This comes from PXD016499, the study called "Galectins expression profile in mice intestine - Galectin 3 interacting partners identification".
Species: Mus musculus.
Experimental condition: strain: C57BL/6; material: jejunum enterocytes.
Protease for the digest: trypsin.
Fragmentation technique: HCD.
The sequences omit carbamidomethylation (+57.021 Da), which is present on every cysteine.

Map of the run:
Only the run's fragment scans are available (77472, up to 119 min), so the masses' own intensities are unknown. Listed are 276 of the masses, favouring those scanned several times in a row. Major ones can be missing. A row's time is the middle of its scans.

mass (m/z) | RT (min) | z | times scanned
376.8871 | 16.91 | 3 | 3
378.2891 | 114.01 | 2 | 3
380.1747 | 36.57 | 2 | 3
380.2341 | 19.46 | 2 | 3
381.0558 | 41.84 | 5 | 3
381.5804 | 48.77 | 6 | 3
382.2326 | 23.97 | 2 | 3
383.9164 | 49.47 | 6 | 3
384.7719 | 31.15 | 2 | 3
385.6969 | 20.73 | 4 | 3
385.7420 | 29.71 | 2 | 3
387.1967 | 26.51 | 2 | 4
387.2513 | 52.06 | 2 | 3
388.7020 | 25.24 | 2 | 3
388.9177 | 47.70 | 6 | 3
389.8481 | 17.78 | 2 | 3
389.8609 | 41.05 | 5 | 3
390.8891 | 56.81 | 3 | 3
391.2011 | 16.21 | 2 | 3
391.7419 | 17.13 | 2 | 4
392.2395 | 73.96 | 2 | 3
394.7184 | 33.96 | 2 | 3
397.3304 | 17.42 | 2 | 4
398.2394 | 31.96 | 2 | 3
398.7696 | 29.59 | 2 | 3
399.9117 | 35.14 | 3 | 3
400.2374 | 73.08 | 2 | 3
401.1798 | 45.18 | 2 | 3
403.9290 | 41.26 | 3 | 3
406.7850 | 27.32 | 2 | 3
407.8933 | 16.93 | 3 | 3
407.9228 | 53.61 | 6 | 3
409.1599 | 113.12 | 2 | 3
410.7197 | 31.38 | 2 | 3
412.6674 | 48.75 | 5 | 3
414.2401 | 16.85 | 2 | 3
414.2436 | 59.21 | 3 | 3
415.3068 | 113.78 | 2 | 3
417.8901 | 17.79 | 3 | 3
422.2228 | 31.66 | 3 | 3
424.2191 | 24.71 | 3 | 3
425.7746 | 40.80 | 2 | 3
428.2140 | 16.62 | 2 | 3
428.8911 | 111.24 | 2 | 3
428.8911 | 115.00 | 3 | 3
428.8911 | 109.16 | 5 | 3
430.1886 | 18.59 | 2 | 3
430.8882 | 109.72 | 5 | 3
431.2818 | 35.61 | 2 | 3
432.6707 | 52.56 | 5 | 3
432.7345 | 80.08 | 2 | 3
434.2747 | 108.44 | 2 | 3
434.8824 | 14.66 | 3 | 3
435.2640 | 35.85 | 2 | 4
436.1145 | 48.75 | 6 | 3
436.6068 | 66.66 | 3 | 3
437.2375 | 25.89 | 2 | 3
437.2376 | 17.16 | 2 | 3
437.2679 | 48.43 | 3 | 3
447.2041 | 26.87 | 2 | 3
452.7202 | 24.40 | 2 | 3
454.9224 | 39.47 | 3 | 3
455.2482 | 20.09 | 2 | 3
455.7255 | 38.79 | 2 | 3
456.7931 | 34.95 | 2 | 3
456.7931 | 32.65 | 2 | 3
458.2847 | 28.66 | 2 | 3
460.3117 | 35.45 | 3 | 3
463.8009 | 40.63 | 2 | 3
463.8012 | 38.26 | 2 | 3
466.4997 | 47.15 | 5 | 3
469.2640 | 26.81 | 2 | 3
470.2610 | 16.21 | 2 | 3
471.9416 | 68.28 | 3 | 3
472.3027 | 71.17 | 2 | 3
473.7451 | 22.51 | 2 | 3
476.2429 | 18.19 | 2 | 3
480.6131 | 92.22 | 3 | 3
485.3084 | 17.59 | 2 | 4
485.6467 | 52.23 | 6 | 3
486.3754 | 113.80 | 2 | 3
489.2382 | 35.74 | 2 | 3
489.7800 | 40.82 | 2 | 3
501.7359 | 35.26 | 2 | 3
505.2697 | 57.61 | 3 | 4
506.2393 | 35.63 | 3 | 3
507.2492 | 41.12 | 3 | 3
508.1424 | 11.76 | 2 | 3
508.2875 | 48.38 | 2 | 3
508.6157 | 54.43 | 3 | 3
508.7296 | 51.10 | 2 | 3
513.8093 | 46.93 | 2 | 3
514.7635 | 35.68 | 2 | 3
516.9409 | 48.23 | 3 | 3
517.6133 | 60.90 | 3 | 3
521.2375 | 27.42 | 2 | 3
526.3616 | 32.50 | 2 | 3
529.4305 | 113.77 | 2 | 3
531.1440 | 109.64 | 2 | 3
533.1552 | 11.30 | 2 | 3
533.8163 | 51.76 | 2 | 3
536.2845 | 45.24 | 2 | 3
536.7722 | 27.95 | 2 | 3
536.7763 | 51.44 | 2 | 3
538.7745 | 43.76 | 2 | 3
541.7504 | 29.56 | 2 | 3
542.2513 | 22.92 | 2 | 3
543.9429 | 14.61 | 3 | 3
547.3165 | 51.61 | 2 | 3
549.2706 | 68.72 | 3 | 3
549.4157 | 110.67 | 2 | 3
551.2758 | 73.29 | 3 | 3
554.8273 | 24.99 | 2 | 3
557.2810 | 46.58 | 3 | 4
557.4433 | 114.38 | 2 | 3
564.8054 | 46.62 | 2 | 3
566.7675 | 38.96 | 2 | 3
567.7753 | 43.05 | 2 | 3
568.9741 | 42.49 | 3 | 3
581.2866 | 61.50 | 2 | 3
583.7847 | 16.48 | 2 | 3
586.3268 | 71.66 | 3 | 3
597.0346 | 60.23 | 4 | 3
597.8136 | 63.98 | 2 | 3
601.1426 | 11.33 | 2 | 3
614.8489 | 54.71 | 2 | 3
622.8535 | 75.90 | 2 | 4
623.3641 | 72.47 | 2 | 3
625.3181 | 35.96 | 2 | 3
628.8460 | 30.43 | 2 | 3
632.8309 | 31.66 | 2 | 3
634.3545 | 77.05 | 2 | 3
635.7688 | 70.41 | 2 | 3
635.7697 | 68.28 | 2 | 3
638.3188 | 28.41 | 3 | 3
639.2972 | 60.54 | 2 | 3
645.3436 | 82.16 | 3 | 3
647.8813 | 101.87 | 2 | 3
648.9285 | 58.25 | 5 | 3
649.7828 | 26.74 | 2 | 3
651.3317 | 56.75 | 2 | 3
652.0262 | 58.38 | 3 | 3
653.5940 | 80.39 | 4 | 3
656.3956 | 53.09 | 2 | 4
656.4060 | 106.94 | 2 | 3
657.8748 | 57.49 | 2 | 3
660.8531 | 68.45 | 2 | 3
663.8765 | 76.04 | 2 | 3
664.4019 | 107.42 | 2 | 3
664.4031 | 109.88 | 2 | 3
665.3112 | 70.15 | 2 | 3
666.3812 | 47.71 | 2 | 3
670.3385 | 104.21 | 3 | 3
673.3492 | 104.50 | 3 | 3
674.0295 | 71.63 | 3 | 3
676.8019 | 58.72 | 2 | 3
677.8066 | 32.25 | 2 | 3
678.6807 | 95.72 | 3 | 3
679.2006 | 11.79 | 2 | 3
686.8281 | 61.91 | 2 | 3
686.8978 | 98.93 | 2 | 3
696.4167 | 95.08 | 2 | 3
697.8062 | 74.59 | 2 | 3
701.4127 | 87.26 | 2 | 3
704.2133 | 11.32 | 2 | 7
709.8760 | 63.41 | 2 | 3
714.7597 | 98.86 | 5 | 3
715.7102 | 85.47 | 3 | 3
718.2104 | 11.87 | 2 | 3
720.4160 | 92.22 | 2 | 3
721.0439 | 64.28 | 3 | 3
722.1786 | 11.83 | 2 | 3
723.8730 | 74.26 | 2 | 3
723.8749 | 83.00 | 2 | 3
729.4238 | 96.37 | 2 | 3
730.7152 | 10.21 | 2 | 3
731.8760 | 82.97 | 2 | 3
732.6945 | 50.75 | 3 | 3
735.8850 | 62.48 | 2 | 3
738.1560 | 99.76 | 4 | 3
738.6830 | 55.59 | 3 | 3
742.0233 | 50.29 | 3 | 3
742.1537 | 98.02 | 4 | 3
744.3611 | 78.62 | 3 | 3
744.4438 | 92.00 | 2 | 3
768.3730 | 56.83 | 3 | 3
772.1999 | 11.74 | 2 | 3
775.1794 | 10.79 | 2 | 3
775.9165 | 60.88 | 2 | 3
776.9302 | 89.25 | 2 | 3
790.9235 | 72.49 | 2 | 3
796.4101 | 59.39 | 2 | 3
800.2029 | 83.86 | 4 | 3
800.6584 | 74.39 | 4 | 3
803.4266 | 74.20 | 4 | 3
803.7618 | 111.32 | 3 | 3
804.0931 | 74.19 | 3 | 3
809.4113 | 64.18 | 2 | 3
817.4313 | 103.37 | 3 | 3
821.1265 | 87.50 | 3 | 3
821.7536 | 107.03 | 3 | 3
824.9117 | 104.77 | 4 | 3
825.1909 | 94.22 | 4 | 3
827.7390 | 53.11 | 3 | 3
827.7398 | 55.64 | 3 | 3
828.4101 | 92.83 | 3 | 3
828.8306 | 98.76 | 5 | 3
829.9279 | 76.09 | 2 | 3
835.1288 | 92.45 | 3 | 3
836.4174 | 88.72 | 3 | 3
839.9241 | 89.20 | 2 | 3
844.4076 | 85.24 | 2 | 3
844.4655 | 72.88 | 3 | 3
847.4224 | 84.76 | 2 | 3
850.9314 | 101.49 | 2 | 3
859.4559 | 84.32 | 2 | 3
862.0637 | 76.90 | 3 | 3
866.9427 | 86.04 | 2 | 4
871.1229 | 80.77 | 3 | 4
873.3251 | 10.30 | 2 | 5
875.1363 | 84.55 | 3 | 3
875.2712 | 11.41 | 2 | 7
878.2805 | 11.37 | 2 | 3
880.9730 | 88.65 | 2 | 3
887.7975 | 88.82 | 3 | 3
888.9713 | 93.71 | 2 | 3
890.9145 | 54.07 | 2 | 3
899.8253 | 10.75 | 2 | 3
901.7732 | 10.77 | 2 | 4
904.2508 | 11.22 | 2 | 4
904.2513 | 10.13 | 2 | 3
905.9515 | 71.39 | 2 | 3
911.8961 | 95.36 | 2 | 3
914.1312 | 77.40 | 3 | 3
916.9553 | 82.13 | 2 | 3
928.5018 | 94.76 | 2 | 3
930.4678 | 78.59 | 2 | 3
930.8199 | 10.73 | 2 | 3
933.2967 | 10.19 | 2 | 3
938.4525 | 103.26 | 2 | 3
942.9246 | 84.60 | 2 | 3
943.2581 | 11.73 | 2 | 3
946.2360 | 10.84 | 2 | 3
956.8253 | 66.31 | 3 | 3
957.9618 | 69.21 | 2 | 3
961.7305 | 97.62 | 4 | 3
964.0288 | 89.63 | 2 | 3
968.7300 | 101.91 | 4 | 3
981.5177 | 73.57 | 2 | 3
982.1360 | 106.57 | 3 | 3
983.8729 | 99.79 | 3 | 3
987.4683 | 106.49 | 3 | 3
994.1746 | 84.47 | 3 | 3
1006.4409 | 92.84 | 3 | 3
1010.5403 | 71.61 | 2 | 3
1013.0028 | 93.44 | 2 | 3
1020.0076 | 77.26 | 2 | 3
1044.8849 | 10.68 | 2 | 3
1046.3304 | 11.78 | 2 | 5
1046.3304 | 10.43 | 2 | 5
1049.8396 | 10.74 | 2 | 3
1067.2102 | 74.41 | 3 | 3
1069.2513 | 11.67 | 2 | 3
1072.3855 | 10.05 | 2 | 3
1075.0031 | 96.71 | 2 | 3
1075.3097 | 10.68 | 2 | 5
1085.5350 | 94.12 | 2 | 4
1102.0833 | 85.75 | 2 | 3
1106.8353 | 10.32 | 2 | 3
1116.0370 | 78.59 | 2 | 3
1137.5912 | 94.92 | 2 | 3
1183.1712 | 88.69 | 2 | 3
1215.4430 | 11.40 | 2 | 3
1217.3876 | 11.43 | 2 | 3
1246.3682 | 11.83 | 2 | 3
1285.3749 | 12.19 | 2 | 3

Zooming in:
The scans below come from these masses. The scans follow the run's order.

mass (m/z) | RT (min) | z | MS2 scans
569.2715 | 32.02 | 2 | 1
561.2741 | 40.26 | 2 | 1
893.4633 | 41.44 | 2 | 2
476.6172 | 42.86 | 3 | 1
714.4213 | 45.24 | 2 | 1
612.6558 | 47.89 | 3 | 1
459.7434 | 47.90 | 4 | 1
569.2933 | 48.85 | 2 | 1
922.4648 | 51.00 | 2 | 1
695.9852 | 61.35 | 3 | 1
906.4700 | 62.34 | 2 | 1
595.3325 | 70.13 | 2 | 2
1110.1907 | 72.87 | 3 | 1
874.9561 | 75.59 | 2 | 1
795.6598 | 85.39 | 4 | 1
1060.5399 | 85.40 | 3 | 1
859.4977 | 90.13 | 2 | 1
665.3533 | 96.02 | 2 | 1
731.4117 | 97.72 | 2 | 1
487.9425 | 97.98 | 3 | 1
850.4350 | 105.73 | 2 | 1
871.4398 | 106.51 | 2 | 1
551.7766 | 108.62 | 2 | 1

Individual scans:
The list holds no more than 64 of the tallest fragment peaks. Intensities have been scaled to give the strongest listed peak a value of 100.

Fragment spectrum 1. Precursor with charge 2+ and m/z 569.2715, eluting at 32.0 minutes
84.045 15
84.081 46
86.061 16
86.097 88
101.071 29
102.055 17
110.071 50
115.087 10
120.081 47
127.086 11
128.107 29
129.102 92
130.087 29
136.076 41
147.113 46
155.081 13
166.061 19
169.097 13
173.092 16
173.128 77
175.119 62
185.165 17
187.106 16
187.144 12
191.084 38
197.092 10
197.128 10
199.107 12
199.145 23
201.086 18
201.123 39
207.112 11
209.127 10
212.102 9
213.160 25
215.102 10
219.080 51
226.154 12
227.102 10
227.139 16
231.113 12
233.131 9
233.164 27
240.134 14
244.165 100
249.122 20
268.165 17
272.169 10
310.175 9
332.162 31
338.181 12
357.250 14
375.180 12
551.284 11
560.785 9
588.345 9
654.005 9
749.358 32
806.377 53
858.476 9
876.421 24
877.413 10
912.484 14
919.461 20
Marked peaks: 175.119 (y1) | 338.181 (y2) | 749.358 (y6) | 375.180 (y6^2) | 806.377 (y7) | 919.461 (y8) | 219.080 (b2) | 332.162 (b3) | 155.081 (b2-64) | 268.165 (b3-64) | 191.084 (a2) | 212.102 (internal GPG) | 84.045 (imm(E-18)) | 86.097 (imm(L/I)) | 101.071 (imm(Q)) | 102.055 (imm(E)) | 136.076 (imm(Y))
Putative peptide: M[Oxidation]ALGPGQEYR, probability 0.99

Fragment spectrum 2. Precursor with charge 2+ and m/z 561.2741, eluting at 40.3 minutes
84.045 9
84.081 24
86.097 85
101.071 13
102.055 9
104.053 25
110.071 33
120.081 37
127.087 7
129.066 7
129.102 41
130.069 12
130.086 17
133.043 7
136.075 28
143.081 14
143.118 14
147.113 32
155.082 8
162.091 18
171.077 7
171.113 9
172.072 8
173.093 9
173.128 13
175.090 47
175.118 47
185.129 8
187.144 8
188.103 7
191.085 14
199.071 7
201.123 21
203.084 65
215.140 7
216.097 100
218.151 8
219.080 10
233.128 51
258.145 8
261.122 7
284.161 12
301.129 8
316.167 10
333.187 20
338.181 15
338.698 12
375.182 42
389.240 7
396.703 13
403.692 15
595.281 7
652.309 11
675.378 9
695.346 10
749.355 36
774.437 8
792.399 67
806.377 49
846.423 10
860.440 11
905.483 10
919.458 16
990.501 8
Compared with scan 1, the neutral mass is about 15.99 Da lighter. The peaks in common include that scan's y1, y2, y6, y6^2, y7 and y8. Moved by the same mass: scan 1's b2 to 203.084, b3 to 316.167.
Marked peaks: 175.118 (y1) | 338.181 (y2) | 595.281 (y4) | 652.309 (y5) | 749.355 (y6) | 375.182 (y6^2) | 806.377 (y7) | 403.692 (y7^2) | 919.458 (y8) | 990.501 (y9) | 203.084 (b2) | 316.167 (b3) | 175.090 (a2) | 84.045 (imm(E-18)) | 86.097 (imm(L/I)) | 101.071 (imm(Q)) | 102.055 (imm(E)) | 104.053 (imm(M)) | 136.075 (imm(Y))
Putative peptide: MALGPGQEYR, probability 0.99

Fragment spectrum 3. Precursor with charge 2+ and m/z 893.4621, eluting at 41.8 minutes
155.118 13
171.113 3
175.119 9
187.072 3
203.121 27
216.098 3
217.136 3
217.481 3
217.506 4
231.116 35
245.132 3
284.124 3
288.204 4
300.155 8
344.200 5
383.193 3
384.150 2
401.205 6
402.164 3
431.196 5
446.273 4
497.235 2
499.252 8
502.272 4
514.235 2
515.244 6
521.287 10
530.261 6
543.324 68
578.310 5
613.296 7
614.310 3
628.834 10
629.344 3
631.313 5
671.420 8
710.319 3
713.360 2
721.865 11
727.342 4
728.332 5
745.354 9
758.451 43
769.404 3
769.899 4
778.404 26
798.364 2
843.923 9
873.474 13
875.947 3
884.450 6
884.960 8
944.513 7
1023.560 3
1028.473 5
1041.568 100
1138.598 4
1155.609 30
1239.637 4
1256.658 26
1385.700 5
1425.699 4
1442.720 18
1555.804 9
Marked peaks: 175.119 (y1) | 288.204 (y2) | 446.273 (y4) | 543.324 (y5) | 671.420 (y6) | 758.451 (y7) | 873.474 (y8) | 944.513 (y9) | 1041.568 (y10) | 521.287 (y10^2) | 1155.609 (y11) | 578.310 (y11^2) | 1256.658 (y12) | 628.834 (y12^2) | 1385.700 (y13) | 1442.720 (y14) | 721.865 (y14^2) | 1555.804 (y15) | 778.404 (y15^2) | 843.923 (y16^2) | 231.116 (b2) | 344.200 (b3) | 530.261 (b5) | 631.313 (b6) | 745.354 (b7) | 1028.473 (b10) | 1023.560 (y10-18) | 1239.637 (y12-17) | 1425.699 (y14-17) | 769.404 (y15-18^2) | 769.899 (y15-17^2) | 613.296 (b6-18) | 727.342 (b7-18) | 728.332 (b7-17) | 203.121 (a2) | 502.272 (a5) | 884.450 (prec-18^2) | 171.113 (internal LG) | 187.072 (internal GE) | 216.098 (internal TN) | 217.136 (internal ML-28) | 245.132 (internal ML) | 284.124 (internal PAD) | 300.155 (internal LGE) | 401.205 (internal LGET) | 402.164 (internal GETN) | 431.196 (internal MLGE) | 499.252 (internal PADSK) | 884.960 (prec-18^2 isotope)
Putative peptide: VMLGETNPADSKPGTIR, probability 0.99

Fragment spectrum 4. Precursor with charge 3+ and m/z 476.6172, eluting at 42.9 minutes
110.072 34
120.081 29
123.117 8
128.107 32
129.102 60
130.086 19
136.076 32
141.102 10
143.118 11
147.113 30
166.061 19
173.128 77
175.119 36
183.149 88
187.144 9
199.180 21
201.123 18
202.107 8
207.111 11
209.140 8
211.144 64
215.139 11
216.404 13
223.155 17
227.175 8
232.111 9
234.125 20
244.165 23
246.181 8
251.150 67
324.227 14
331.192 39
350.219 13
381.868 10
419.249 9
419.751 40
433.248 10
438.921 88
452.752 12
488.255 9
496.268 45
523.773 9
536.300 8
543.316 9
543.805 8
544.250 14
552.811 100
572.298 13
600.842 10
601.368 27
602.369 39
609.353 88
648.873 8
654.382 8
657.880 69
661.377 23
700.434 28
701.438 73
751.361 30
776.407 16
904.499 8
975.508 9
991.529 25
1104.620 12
Marked peaks: 147.113 (y1) | 244.165 (y2) | 661.377 (y5) | 331.192 (y5^2) | 776.407 (y6) | 904.499 (y7) | 452.752 (y7^2) | 991.529 (y8) | 496.268 (y8^2) | 1104.620 (y9) | 552.811 (y9^2) | 609.353 (y10^2) | 657.880 (y11^2) | 438.921 (y11^3) | 211.144 (b2) | 324.227 (b3) | 129.102 (y1-18) | 130.086 (y1-17) | 543.805 (y9-18^2) | 600.842 (y10-17^2) | 648.873 (y11-18^2) | 183.149 (a2) | 173.128 (internal LS-28) | 199.180 (internal LL-28) | 201.123 (internal LS) | 227.175 (internal LL) | 654.382 (internal PLLSKD) | 120.081 (imm(F))
Putative peptide: LPLLSKDNRFPK, probability 0.99

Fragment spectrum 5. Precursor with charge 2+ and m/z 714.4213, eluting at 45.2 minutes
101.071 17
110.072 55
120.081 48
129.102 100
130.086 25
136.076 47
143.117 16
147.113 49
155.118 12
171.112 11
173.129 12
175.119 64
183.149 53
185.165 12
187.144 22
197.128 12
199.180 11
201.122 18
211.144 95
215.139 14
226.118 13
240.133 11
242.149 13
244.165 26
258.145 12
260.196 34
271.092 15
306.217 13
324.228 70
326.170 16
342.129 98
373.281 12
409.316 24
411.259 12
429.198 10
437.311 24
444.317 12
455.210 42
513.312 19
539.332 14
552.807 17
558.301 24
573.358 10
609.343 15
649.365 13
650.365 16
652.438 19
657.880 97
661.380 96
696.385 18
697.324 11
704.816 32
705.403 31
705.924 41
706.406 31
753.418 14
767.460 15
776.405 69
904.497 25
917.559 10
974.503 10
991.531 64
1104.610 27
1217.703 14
Same neutral mass as scan 4, at another charge, but 2 min later. Recurring here: scan 4's y2, y5, y6, y7, y8, y9, y9^2 and y11^2.
Marked peaks: 147.113 (y1) | 244.165 (y2) | 661.380 (y5) | 776.405 (y6) | 904.497 (y7) | 991.531 (y8) | 1104.610 (y9) | 552.807 (y9^2) | 1217.703 (y10) | 657.880 (y11^2) | 211.144 (b2) | 324.228 (b3) | 437.311 (b4) | 652.438 (b6) | 767.460 (b7) | 129.102 (y1-18) | 130.086 (y1-17) | 974.503 (y8-17) | 649.365 (y11-17^2) | 306.217 (b3-18) | 183.149 (a2) | 409.316 (a4) | 173.129 (internal LS-28) | 201.122 (internal LS) | 411.259 (internal PLLS) | 120.081 (imm(F))
Putative peptide: LPLLSKDNRFPK, probability 0.99

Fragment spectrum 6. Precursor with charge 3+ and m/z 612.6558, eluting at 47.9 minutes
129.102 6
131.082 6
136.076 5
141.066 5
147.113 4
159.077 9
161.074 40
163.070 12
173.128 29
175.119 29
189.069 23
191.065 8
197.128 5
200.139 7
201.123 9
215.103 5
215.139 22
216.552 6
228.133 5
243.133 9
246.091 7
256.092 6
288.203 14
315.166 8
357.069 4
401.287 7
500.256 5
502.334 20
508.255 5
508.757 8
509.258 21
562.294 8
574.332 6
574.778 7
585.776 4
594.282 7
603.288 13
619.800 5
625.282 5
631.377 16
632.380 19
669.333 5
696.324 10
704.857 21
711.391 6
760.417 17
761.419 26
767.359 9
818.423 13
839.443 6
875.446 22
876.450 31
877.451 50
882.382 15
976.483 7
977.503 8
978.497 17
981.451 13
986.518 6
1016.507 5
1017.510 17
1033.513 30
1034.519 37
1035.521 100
Marked peaks: 175.119 (y1) | 288.203 (y2) | 574.332 (y5) | 711.391 (y6) | 839.443 (y7) | 986.518 (y8) | 562.294 (y9^2) | 619.800 (y10^2) | 669.333 (y11^2) | 704.857 (y12^2) | 818.423 (y14^2) | 201.123 (b2) | 315.166 (b3) | 173.128 (a2)
Putative peptide: SLNIAVDHFQHSAQLR, probability 0.99
Looks chimeric with: GMGTDEETLIR [z=2] - 189.069 (b2) | 246.091 (b3) | 401.287 (y3) | 502.334 (y4) | 631.377 (y5) | 760.417 (y6) | 875.446 (y7) | 1033.513 (y9)

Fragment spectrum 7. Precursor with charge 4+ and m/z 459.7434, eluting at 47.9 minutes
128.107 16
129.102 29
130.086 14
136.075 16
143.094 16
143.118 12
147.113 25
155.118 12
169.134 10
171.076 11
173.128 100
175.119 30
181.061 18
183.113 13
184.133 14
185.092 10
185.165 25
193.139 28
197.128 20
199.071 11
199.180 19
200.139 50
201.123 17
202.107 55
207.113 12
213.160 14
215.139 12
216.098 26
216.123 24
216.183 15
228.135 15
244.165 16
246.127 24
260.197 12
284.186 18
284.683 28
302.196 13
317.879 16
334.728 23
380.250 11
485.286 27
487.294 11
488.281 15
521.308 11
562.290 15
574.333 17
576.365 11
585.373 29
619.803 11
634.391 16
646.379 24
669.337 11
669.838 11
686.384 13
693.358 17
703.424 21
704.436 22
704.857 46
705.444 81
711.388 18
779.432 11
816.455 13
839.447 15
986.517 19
The same neutral mass as scan 6, at another charge and at about the same time. Shared peaks include scan 6's y5, y6, y7, y8, y9^2, y10^2, y11^2 and y12^2.
Marked peaks: 175.119 (y1) | 487.294 (y4) | 574.333 (y5) | 711.388 (y6) | 839.447 (y7) | 986.517 (y8) | 562.290 (y9^2) | 619.803 (y10^2) | 669.337 (y11^2) | 704.857 (y12^2) | 201.123 (b2) | 183.113 (b2-18) | 173.128 (a2) | 669.838 (y11^2 isotope)
Putative peptide: SLNIAVDHFQHSAQLR, probability 0.99

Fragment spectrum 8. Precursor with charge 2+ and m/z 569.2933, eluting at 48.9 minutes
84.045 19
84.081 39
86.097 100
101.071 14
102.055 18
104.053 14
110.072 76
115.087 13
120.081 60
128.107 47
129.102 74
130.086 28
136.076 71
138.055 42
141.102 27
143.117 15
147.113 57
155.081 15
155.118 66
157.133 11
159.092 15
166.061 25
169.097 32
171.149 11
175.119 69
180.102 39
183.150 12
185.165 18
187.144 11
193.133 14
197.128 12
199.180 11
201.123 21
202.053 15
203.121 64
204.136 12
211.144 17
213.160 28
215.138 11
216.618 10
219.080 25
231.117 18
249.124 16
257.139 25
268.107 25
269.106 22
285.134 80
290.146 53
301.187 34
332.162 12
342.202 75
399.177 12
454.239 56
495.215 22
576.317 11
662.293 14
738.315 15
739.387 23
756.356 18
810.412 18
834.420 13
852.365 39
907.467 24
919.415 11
Marked peaks: 147.113 (y1) | 576.317 (y5) | 739.387 (y6) | 810.412 (y7) | 907.467 (y8) | 454.239 (y8^2) | 231.117 (b2) | 129.102 (y1-18) | 130.086 (y1-17) | 203.121 (a2) | 332.162 (internal PAY) | 662.293 (internal PAYMQA) | 84.045 (imm(Q-17)) | 84.081 (imm(K-17)) | 101.071 (imm(Q)) | 104.053 (imm(M)) | 136.076 (imm(Y))
Putative peptide: VMPAYMQAVK, probability 0.99

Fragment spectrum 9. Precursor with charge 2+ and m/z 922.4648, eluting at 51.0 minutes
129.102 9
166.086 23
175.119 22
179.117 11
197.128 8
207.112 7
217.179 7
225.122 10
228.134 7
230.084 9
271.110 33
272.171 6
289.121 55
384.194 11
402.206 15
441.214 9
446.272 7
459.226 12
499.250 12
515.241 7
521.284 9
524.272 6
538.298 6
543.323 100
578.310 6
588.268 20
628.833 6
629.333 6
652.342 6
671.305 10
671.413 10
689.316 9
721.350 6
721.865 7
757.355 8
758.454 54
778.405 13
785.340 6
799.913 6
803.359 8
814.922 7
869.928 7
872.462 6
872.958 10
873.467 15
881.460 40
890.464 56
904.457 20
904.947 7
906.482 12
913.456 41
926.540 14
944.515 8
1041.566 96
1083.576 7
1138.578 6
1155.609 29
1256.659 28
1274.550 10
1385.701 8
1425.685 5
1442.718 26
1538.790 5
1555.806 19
Relative to scan 3, this peptide measures about 58.01 Da heavier. Recurring here: that scan's y11^2, y12, y12^2, y13, y14, y14^2, y15 and y15^2. Moved by the same mass: that scan's b2 to 289.121, b3 to 402.206, b5 to 588.268, b6 to 689.316, b7 to 803.359.
Marked peaks: 175.119 (y1) | 446.272 (y4) | 543.323 (y5) | 671.413 (y6) | 758.454 (y7) | 944.515 (y9) | 1041.566 (y10) | 521.284 (y10^2) | 1155.609 (y11) | 578.310 (y11^2) | 1256.659 (y12) | 628.833 (y12^2) | 1385.701 (y13) | 1442.718 (y14) | 721.865 (y14^2) | 1555.806 (y15) | 778.405 (y15^2) | 289.121 (b2) | 402.206 (b3) | 459.226 (b4) | 588.268 (b5) | 689.316 (b6) | 803.359 (b7) | 1138.578 (y11-17) | 1425.685 (y14-17) | 1538.790 (y15-17) | 225.122 (b2-64) | 271.110 (b2-18) | 384.194 (b3-18) | 441.214 (b4-18) | 524.272 (b5-64) | 671.305 (b6-18) | 890.464 (prec-64^2) | 913.456 (prec-18^2) | 499.250 (internal PADSK) | 629.333 (y12^2 isotope)
Putative peptide: [Acetyl]-VM[Oxidation]LGETNPADSKPGTIR, probability 0.85; or anything else, probability 0.15

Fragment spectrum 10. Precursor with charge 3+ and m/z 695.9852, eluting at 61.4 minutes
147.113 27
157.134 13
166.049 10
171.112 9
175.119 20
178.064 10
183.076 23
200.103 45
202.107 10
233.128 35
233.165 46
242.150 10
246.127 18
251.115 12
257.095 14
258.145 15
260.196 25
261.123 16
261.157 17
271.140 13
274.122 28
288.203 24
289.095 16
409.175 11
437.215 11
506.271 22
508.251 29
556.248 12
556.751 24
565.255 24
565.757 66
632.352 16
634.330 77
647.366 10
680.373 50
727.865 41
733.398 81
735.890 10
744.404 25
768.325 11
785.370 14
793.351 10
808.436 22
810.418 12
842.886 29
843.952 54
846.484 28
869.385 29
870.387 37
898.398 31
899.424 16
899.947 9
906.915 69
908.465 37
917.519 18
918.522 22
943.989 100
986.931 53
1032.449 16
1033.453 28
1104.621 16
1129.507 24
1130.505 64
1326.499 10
Marked peaks: 147.113 (y1) | 260.196 (y2) | 810.418 (y6) | 727.865 (y11^2) | 785.370 (y12^2) | 842.886 (y13^2) | 906.915 (y14^2) | 986.931 (y15^2) | 274.122 (b2) | 898.398 (y14-17^2) | 246.127 (a2)
Putative peptide: LCQDDLRDEMYCQVIK, probability 0.99

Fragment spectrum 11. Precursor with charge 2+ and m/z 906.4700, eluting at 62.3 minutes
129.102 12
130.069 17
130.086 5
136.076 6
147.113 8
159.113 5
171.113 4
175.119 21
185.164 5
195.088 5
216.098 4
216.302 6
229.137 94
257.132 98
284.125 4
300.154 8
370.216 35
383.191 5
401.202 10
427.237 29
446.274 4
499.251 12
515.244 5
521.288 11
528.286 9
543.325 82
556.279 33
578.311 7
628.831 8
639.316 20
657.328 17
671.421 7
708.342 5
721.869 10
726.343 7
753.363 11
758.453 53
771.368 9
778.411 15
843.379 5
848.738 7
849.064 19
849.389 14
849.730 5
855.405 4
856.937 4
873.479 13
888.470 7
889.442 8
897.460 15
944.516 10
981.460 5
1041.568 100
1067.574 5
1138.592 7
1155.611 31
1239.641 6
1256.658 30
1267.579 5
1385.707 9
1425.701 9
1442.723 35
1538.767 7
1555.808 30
Relative to scan 3, this peptide measures about 26.02 Da heavier. The peaks in common include scan 3's y11^2, y12, y12^2, y13, y14, y14^2, y15 and y15^2. Moved by the same mass: scan 3's b2 to 257.132, b3 to 370.216, b5 to 556.279, b6 to 657.328, b7 to 771.368.
Marked peaks: 175.119 (y1) | 446.274 (y4) | 543.325 (y5) | 671.421 (y6) | 758.453 (y7) | 873.479 (y8) | 944.516 (y9) | 1041.568 (y10) | 521.288 (y10^2) | 1155.611 (y11) | 578.311 (y11^2) | 1256.658 (y12) | 628.831 (y12^2) | 1385.707 (y13) | 1442.723 (y14) | 721.869 (y14^2) | 1555.808 (y15) | 778.411 (y15^2) | 257.132 (b2) | 370.216 (b3) | 427.237 (b4) | 556.279 (b5) | 657.328 (b6) | 771.368 (b7) | 1138.592 (y11-17) | 1239.641 (y12-17) | 1425.701 (y14-17) | 1538.767 (y15-17) | 639.316 (b6-18) | 753.363 (b7-18) | 229.137 (a2) | 528.286 (a5) | 897.460 (prec-18^2) | 171.113 (internal LG) | 216.098 (internal TN) | 284.125 (internal PAD) | 300.154 (internal LGE) | 401.202 (internal LGET) | 499.251 (internal PADSK)
Putative peptide: [Delta:H(2)C(2)]-VMLGETNPADSKPGTIR, probability 0.80; or anything else, probability 0.20

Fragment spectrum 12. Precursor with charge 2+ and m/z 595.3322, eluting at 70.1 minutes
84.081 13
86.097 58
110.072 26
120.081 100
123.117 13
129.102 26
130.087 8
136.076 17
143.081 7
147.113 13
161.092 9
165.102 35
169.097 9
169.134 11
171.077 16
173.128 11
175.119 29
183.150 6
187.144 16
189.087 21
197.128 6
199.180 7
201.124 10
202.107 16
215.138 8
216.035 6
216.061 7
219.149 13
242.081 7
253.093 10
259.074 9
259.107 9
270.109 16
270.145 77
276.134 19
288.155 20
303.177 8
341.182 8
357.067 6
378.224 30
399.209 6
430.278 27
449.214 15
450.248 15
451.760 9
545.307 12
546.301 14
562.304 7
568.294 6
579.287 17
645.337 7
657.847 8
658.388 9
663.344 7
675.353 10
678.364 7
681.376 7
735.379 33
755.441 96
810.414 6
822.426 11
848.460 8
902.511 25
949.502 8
Marked peaks: 175.119 (y1) | 430.278 (y4) | 545.307 (y5) | 658.388 (y6) | 755.441 (y7) | 378.224 (y7^2) | 902.511 (y8) | 451.760 (y8^2) | 189.087 (b2) | 288.155 (b3) | 171.077 (b2-18) | 270.145 (b3-18) | 161.092 (a2) | 173.128 (internal TV-28) | 201.124 (internal TV) | 86.097 (imm(L/I)) | 120.081 (imm(F))
Putative peptide: STVFPLDGVVR, probability 0.99

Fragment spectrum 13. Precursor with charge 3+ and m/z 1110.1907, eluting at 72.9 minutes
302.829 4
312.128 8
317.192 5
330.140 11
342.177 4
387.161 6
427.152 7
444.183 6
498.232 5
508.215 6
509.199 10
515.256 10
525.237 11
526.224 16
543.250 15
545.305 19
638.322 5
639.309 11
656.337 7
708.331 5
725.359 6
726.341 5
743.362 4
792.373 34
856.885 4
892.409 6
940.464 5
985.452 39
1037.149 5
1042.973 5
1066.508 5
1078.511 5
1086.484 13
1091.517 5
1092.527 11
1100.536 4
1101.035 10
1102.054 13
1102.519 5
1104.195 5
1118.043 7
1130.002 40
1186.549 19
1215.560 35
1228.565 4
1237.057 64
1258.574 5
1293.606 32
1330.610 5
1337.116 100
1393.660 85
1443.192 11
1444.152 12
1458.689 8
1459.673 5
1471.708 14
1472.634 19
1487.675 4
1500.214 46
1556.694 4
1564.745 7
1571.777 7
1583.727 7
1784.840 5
Marked peaks: 317.192 (y3) | 545.305 (y5) | 1215.560 (y11) | 1583.727 (y14) | 792.373 (y14^2) | 856.885 (y15^2) | 892.409 (y16^2) | 985.452 (y17^2) | 1042.973 (y18^2) | 1086.484 (y19^2) | 1130.002 (y20^2) | 1186.549 (y21^2) | 1237.057 (y22^2) | 1293.606 (y23^2) | 1337.116 (y24^2) | 1393.660 (y25^2) | 1443.192 (y26^2) | 1471.708 (y27^2) | 1500.214 (y28^2) | 330.140 (b3) | 387.161 (b4) | 444.183 (b5) | 543.250 (b6) | 656.337 (b7) | 743.362 (b8) | 1228.565 (y22-17^2) | 312.128 (b3-18) | 427.152 (b5-17) | 525.237 (b6-18) | 526.224 (b6-17) | 638.322 (b7-18) | 639.309 (b7-17) | 725.359 (b8-18) | 726.341 (b8-17) | 940.464 (b10-17) | 515.256 (a6) | 1104.195 (prec-18^3) | 342.177 (internal QGGV) | 498.232 (internal EPRD)
Putative peptide: NSQGGVISITISSDWAEPRDPSNQEDVEAAR, probability 0.99

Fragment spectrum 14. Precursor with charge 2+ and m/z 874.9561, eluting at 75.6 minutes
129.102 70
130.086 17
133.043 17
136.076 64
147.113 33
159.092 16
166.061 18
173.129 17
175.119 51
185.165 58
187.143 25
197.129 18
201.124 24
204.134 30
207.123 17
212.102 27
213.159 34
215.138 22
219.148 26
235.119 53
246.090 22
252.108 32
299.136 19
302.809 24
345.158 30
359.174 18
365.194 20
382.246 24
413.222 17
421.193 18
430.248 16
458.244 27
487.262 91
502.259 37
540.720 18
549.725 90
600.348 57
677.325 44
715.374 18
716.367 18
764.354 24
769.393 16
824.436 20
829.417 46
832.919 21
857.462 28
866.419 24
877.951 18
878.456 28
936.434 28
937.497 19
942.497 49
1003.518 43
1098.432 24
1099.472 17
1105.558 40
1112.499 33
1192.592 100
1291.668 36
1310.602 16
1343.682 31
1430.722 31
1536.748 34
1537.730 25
Marked peaks: 175.119 (y1) | 487.262 (y4) | 600.348 (y5) | 715.374 (y6) | 829.417 (y7) | 942.497 (y8) | 1105.558 (y9) | 1192.592 (y10) | 1291.668 (y11) | 1536.748 (y14) | 213.159 (b2) | 458.244 (b5) | 185.165 (a2) | 430.248 (a5) | 246.090 (internal GGM) | 345.158 (internal VGGM) | 136.076 (imm(Y))
Putative peptide: LVGGMVSYLNDLPSQR, probability 0.99

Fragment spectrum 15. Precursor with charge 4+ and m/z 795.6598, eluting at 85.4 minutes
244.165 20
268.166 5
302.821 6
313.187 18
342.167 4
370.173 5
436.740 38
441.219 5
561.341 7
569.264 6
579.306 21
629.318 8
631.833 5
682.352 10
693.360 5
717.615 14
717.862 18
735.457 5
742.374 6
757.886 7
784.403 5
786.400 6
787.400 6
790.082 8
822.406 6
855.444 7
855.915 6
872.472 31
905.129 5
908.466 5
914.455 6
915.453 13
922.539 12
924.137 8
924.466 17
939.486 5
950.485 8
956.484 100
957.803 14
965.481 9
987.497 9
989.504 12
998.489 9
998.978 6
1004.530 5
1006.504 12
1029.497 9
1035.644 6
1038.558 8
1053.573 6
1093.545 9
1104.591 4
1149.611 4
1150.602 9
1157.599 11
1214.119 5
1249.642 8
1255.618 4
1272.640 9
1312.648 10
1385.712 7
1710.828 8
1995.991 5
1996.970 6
Marked peaks: 244.165 (y2) | 872.472 (y7) | 436.740 (y7^2) | 987.497 (y8) | 1157.599 (y10) | 579.306 (y10^2) | 1272.640 (y11) | 1385.712 (y12) | 693.360 (y12^2) | 757.886 (y13^2) | 822.406 (y14^2) | 915.453 (y15^2) | 1029.497 (y17^2) | 1093.545 (y18^2) | 1214.119 (y20^2) | 1249.642 (y21^2) | 905.129 (y23^3) | 924.137 (y24^3) | 956.484 (y25^3) | 717.615 (y25^4) | 989.504 (y26^3) | 313.187 (b3) | 682.352 (b7) | 855.444 (y7-17) | 1255.618 (y11-17) | 370.173 (internal PGSQ) | 569.264 (internal PGSQAQ) | 629.318 (internal PNRFN) | 717.862 (y25^4 isotope) | 924.466 (y24^3 isotope)
Putative peptide: VNVPGSQAQLKEVWEELDGLDPNRFNPK, probability 0.99

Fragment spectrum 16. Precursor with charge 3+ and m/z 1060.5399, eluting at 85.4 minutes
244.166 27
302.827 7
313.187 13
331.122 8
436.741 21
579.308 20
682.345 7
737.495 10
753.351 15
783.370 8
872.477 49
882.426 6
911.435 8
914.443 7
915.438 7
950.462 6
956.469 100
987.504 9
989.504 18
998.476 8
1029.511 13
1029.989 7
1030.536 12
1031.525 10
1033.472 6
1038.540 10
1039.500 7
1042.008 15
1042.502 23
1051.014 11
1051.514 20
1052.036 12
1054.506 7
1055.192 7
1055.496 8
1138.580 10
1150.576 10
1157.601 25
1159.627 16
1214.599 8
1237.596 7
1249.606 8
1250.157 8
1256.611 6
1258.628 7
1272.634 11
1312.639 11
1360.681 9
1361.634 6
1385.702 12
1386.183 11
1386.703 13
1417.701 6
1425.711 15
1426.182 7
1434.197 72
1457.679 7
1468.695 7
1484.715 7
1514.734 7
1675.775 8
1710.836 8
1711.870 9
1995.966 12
The same neutral mass as scan 15, in a different charge state and at about the same time. Recurring here: that scan's y8, y10, y10^2, y11, y12, y15^2, y17^2 and y26^3.
Marked peaks: 244.166 (y2) | 872.477 (y7) | 436.741 (y7^2) | 987.504 (y8) | 1157.601 (y10) | 579.308 (y10^2) | 1272.634 (y11) | 1385.702 (y12) | 1514.734 (y13) | 915.438 (y15^2) | 1029.511 (y17^2) | 1434.197 (y25^2) | 989.504 (y26^3) | 313.187 (b3) | 682.345 (b7) | 956.469 (y16-17^2) | 1425.711 (y25-17^2) | 1031.525 (b19-18^2) | 1386.703 (y12 isotope)
Putative peptide: VNVPGSQAQLKEVWEELDGLDPNRFNPK, probability 0.90

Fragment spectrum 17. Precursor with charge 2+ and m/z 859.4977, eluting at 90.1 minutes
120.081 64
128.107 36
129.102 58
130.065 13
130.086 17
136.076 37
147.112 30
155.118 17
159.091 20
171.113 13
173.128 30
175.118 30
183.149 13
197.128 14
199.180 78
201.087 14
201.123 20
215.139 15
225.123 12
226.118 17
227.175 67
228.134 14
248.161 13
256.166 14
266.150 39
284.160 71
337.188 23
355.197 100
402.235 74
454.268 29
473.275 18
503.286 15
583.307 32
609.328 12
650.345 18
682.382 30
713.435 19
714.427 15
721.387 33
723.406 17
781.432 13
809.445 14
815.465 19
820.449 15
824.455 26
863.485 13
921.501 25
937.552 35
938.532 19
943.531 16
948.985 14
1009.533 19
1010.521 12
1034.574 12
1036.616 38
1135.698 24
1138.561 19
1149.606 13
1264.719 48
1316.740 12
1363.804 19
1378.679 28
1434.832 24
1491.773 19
Marked peaks: 147.112 (y1) | 248.161 (y2) | 402.235 (y4) | 473.275 (y5) | 723.406 (y7) | 824.455 (y8) | 937.552 (y9) | 1036.616 (y10) | 1135.698 (y11) | 1264.719 (y12) | 1363.804 (y13) | 1434.832 (y14) | 284.160 (b2) | 355.197 (b3) | 454.268 (b4) | 583.307 (b5) | 682.382 (b6) | 781.432 (b7) | 1316.740 (b12) | 129.102 (y1-18) | 130.086 (y1-17) | 266.150 (b2-18) | 337.188 (b3-18) | 128.107 (a1) | 256.166 (a2) | 171.113 (internal AV) | 197.128 (internal IT-18) | 215.139 (internal IT) | 226.118 (internal APG)
Putative peptide: [Acetyl]-LQAVEVVITHLAPGTK, probability 0.85; or anything else, probability 0.15

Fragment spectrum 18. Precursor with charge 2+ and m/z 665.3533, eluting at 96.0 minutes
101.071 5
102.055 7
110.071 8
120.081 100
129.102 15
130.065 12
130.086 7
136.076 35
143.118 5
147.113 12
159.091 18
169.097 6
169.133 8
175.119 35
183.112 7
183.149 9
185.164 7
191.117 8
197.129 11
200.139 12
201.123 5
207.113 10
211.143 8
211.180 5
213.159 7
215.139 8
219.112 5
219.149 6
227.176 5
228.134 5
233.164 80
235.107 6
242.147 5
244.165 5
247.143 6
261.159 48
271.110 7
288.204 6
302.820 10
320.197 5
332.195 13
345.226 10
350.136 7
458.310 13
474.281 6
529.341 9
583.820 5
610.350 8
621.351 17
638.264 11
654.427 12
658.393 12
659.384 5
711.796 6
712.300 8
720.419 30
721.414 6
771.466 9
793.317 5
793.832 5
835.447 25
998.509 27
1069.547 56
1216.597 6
Marked peaks: 175.119 (y1) | 288.204 (y2) | 474.281 (y3) | 621.351 (y4) | 720.419 (y5) | 835.447 (y6) | 998.509 (y7) | 1069.547 (y8) | 261.159 (b2) | 332.195 (b3) | 233.164 (a2) | 191.117 (internal FA-28) | 207.113 (internal AY-28) | 219.112 (internal FA) | 219.149 (internal VF-28) | 235.107 (internal AY) | 247.143 (internal VF) | 350.136 (internal AYD) | 120.081 (imm(F)) | 136.076 (imm(Y)) | 159.091 (imm(W))
Putative peptide: LFAYDVFWLR, probability 0.99

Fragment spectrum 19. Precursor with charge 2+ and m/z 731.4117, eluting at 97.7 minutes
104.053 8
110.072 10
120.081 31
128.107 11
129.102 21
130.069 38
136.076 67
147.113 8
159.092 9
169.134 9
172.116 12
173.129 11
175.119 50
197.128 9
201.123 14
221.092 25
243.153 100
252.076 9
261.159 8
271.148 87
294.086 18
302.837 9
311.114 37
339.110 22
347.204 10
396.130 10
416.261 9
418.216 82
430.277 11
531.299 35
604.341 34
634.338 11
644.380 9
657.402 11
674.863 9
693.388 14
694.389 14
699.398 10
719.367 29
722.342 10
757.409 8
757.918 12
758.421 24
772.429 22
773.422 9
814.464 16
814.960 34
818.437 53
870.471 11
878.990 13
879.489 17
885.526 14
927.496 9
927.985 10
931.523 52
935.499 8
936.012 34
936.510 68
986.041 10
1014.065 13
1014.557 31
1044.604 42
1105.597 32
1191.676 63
Marked peaks: 175.119 (y1) | 347.204 (y3) | 604.341 (y5) | 719.367 (y6) | 818.437 (y7) | 931.523 (y8) | 1044.604 (y9) | 1191.676 (y10) | 271.148 (b2) | 418.216 (b3) | 531.299 (b4) | 644.380 (b5) | 243.153 (a2) | 261.159 (internal FL) | 104.053 (imm(M)) | 120.081 (imm(F))
Putative peptide: [Delta:H(2)C(2)]-IMFLLVDKETAR, probability 0.45; or anything else, probability 0.55

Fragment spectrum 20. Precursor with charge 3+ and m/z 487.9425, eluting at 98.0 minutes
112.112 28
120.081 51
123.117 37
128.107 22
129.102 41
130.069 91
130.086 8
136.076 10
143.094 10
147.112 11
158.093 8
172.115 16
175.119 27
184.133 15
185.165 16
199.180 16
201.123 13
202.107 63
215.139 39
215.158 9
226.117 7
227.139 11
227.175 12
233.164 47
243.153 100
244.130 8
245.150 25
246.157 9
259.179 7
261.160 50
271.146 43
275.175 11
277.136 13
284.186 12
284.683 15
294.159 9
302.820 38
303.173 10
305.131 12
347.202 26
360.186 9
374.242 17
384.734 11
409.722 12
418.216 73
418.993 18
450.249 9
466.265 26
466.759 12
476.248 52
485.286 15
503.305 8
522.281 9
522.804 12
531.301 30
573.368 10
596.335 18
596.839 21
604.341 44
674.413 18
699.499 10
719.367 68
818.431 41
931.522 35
Marked peaks: 175.119 (y1) | 246.157 (y2) | 347.202 (y3) | 476.248 (y4) | 604.341 (y5) | 719.367 (y6) | 360.186 (y6^2) | 818.431 (y7) | 409.722 (y7^2) | 931.522 (y8) | 466.265 (y8^2) | 522.804 (y9^2) | 596.335 (y10^2) | 271.146 (b2) | 418.216 (b3) | 531.301 (b4) | 158.093 (y1-17) | 294.159 (y5-17^2) | 485.286 (b8-17^2) | 112.112 (a1) | 243.153 (a2) | 503.305 (a4) | 199.180 (internal LL-28) | 227.175 (internal LL) | 233.164 (internal FL-28) | 244.130 (internal DK) | 261.160 (internal FL) | 374.242 (internal FLL) | 120.081 (imm(F)) | 596.839 (y10^2 isotope)
Putative peptide: [Delta:H(2)C(2)]-IMFLLVDKETAR, probability 0.85; or anything else, probability 0.15

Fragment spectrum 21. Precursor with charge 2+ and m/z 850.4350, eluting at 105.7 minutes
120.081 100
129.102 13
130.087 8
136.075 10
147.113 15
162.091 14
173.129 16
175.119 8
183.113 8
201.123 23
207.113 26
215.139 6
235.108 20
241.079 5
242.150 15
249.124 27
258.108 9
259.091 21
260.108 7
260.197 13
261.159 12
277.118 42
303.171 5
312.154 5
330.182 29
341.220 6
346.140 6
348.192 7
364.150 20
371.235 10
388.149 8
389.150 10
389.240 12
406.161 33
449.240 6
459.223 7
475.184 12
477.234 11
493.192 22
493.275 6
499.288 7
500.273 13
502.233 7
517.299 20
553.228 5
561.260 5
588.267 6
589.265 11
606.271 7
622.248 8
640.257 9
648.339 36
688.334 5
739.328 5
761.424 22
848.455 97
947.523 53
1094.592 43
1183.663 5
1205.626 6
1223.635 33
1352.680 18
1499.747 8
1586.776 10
Marked peaks: 147.113 (y1) | 260.197 (y2) | 389.240 (y3) | 517.299 (y4) | 648.339 (y5) | 761.424 (y6) | 848.455 (y7) | 947.523 (y8) | 1094.592 (y9) | 1223.635 (y10) | 1352.680 (y11) | 1499.747 (y12) | 1586.776 (y13) | 201.123 (b2) | 348.192 (b3) | 477.234 (b4) | 606.271 (b5) | 129.102 (y1-18) | 130.087 (y1-17) | 499.288 (y4-18) | 500.273 (y4-17) | 1205.626 (y10-18) | 183.113 (b2-18) | 330.182 (b3-18) | 459.223 (b4-18) | 588.267 (b5-18) | 173.129 (a2) | 449.240 (a4) | 207.113 (internal SF-28) | 235.108 (internal SF) | 249.124 (internal FE-28) | 258.108 (internal QE) | 259.091 (internal EE) | 260.108 (internal MQ) | 277.118 (internal FE) | 346.140 (internal SFE-18) | 364.150 (internal SFE) | 388.149 (internal FEE-18) | 389.150 (internal MQE) | 406.161 (internal FEE) | 493.192 (internal SFEE) | 502.233 (internal LMQE) | 553.228 (internal FEEF) | 120.081 (imm(F))
Putative peptide: ISFEEFVSLMQELK, probability 0.99

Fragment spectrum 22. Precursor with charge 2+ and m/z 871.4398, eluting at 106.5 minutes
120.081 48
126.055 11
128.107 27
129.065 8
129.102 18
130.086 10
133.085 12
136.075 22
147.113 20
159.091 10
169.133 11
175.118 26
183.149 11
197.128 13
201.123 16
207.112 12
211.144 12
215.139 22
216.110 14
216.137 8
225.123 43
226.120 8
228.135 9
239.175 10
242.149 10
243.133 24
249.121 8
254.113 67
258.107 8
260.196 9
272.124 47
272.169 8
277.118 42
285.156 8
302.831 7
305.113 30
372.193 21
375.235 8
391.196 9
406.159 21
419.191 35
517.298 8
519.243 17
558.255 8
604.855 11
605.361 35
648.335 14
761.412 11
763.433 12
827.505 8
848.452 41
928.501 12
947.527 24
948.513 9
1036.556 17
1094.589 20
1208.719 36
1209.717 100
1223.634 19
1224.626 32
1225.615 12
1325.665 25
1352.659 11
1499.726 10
Against scan 21, this peptide measures about 42.01 Da heavier. Shared peaks include scan 21's y5, y6, y7, y8, y9, y10, y11 and y12. Shifted by that mass: scan 21's b2 to 243.133, b4 to 519.243.
Marked peaks: 147.113 (y1) | 260.196 (y2) | 517.298 (y4) | 648.335 (y5) | 761.412 (y6) | 848.452 (y7) | 947.527 (y8) | 1094.589 (y9) | 1223.634 (y10) | 1352.659 (y11) | 1499.726 (y12) | 243.133 (b2) | 519.243 (b4) | 129.102 (y1-18) | 130.086 (y1-17) | 225.123 (b2-18) | 372.193 (b3-18) | 128.107 (a1) | 215.139 (a2) | 406.159 (internal FEE) | 120.081 (imm(F))
Putative peptide: [Acetyl]-ISFEEFVSLMQELK, probability 0.85; or anything else, probability 0.15

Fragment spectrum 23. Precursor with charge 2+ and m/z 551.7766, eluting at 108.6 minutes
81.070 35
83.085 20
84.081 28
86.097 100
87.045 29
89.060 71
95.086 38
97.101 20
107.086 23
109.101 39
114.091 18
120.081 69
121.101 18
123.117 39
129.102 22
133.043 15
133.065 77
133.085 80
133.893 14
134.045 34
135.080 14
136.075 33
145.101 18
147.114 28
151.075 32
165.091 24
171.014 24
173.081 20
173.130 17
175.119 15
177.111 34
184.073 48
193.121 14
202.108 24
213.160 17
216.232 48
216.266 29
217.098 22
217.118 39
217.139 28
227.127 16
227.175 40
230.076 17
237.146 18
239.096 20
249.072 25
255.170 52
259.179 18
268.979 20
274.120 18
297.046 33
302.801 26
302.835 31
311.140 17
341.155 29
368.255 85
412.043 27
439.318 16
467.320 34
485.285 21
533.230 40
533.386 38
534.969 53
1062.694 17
Marked peaks: 134.045 (y1) | 249.072 (y2) | 255.170 (b2) | 368.255 (b3) | 467.320 (b4) | 114.091 (a1) | 227.175 (a2) | 86.097 (imm(L/I)) | 133.043 (imm(C(cam)))
Putative peptide: [Acetyl]-VLLVLCGGDD, probability 0.60; or anything else, probability 0.40

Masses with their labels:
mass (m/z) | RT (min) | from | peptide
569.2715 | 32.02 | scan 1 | M[Oxidation]ALGPGQEYR
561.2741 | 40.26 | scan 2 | MALGPGQEYR
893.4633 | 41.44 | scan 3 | VMLGETNPADSKPGTIR
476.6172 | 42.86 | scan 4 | LPLLSKDNRFPK
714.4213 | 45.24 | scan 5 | LPLLSKDNRFPK
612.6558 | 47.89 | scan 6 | SLNIAVDHFQHSAQLR
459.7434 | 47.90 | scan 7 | SLNIAVDHFQHSAQLR
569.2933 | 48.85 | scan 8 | VMPAYMQAVK
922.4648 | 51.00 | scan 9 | [Acetyl]-VM[Oxidation]LGETNPADSKPGTIR
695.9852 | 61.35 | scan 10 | LCQDDLRDEMYCQVIK
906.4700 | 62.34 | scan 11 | [Delta:H(2)C(2)]-VMLGETNPADSKPGTIR (uncertain)
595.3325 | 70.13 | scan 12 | STVFPLDGVVR
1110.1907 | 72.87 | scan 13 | NSQGGVISITISSDWAEPRDPSNQEDVEAAR
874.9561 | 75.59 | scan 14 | LVGGMVSYLNDLPSQR
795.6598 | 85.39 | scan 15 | VNVPGSQAQLKEVWEELDGLDPNRFNPK
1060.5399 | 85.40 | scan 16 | VNVPGSQAQLKEVWEELDGLDPNRFNPK
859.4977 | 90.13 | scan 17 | [Acetyl]-LQAVEVVITHLAPGTK
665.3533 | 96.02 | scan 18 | LFAYDVFWLR
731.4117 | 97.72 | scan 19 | [Delta:H(2)C(2)]-IMFLLVDKETAR (only a guess)
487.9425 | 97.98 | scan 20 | [Delta:H(2)C(2)]-IMFLLVDKETAR
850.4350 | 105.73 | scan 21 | ISFEEFVSLMQELK
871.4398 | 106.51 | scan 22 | [Acetyl]-ISFEEFVSLMQELK
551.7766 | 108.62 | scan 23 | [Acetyl]-VLLVLCGGDD (uncertain)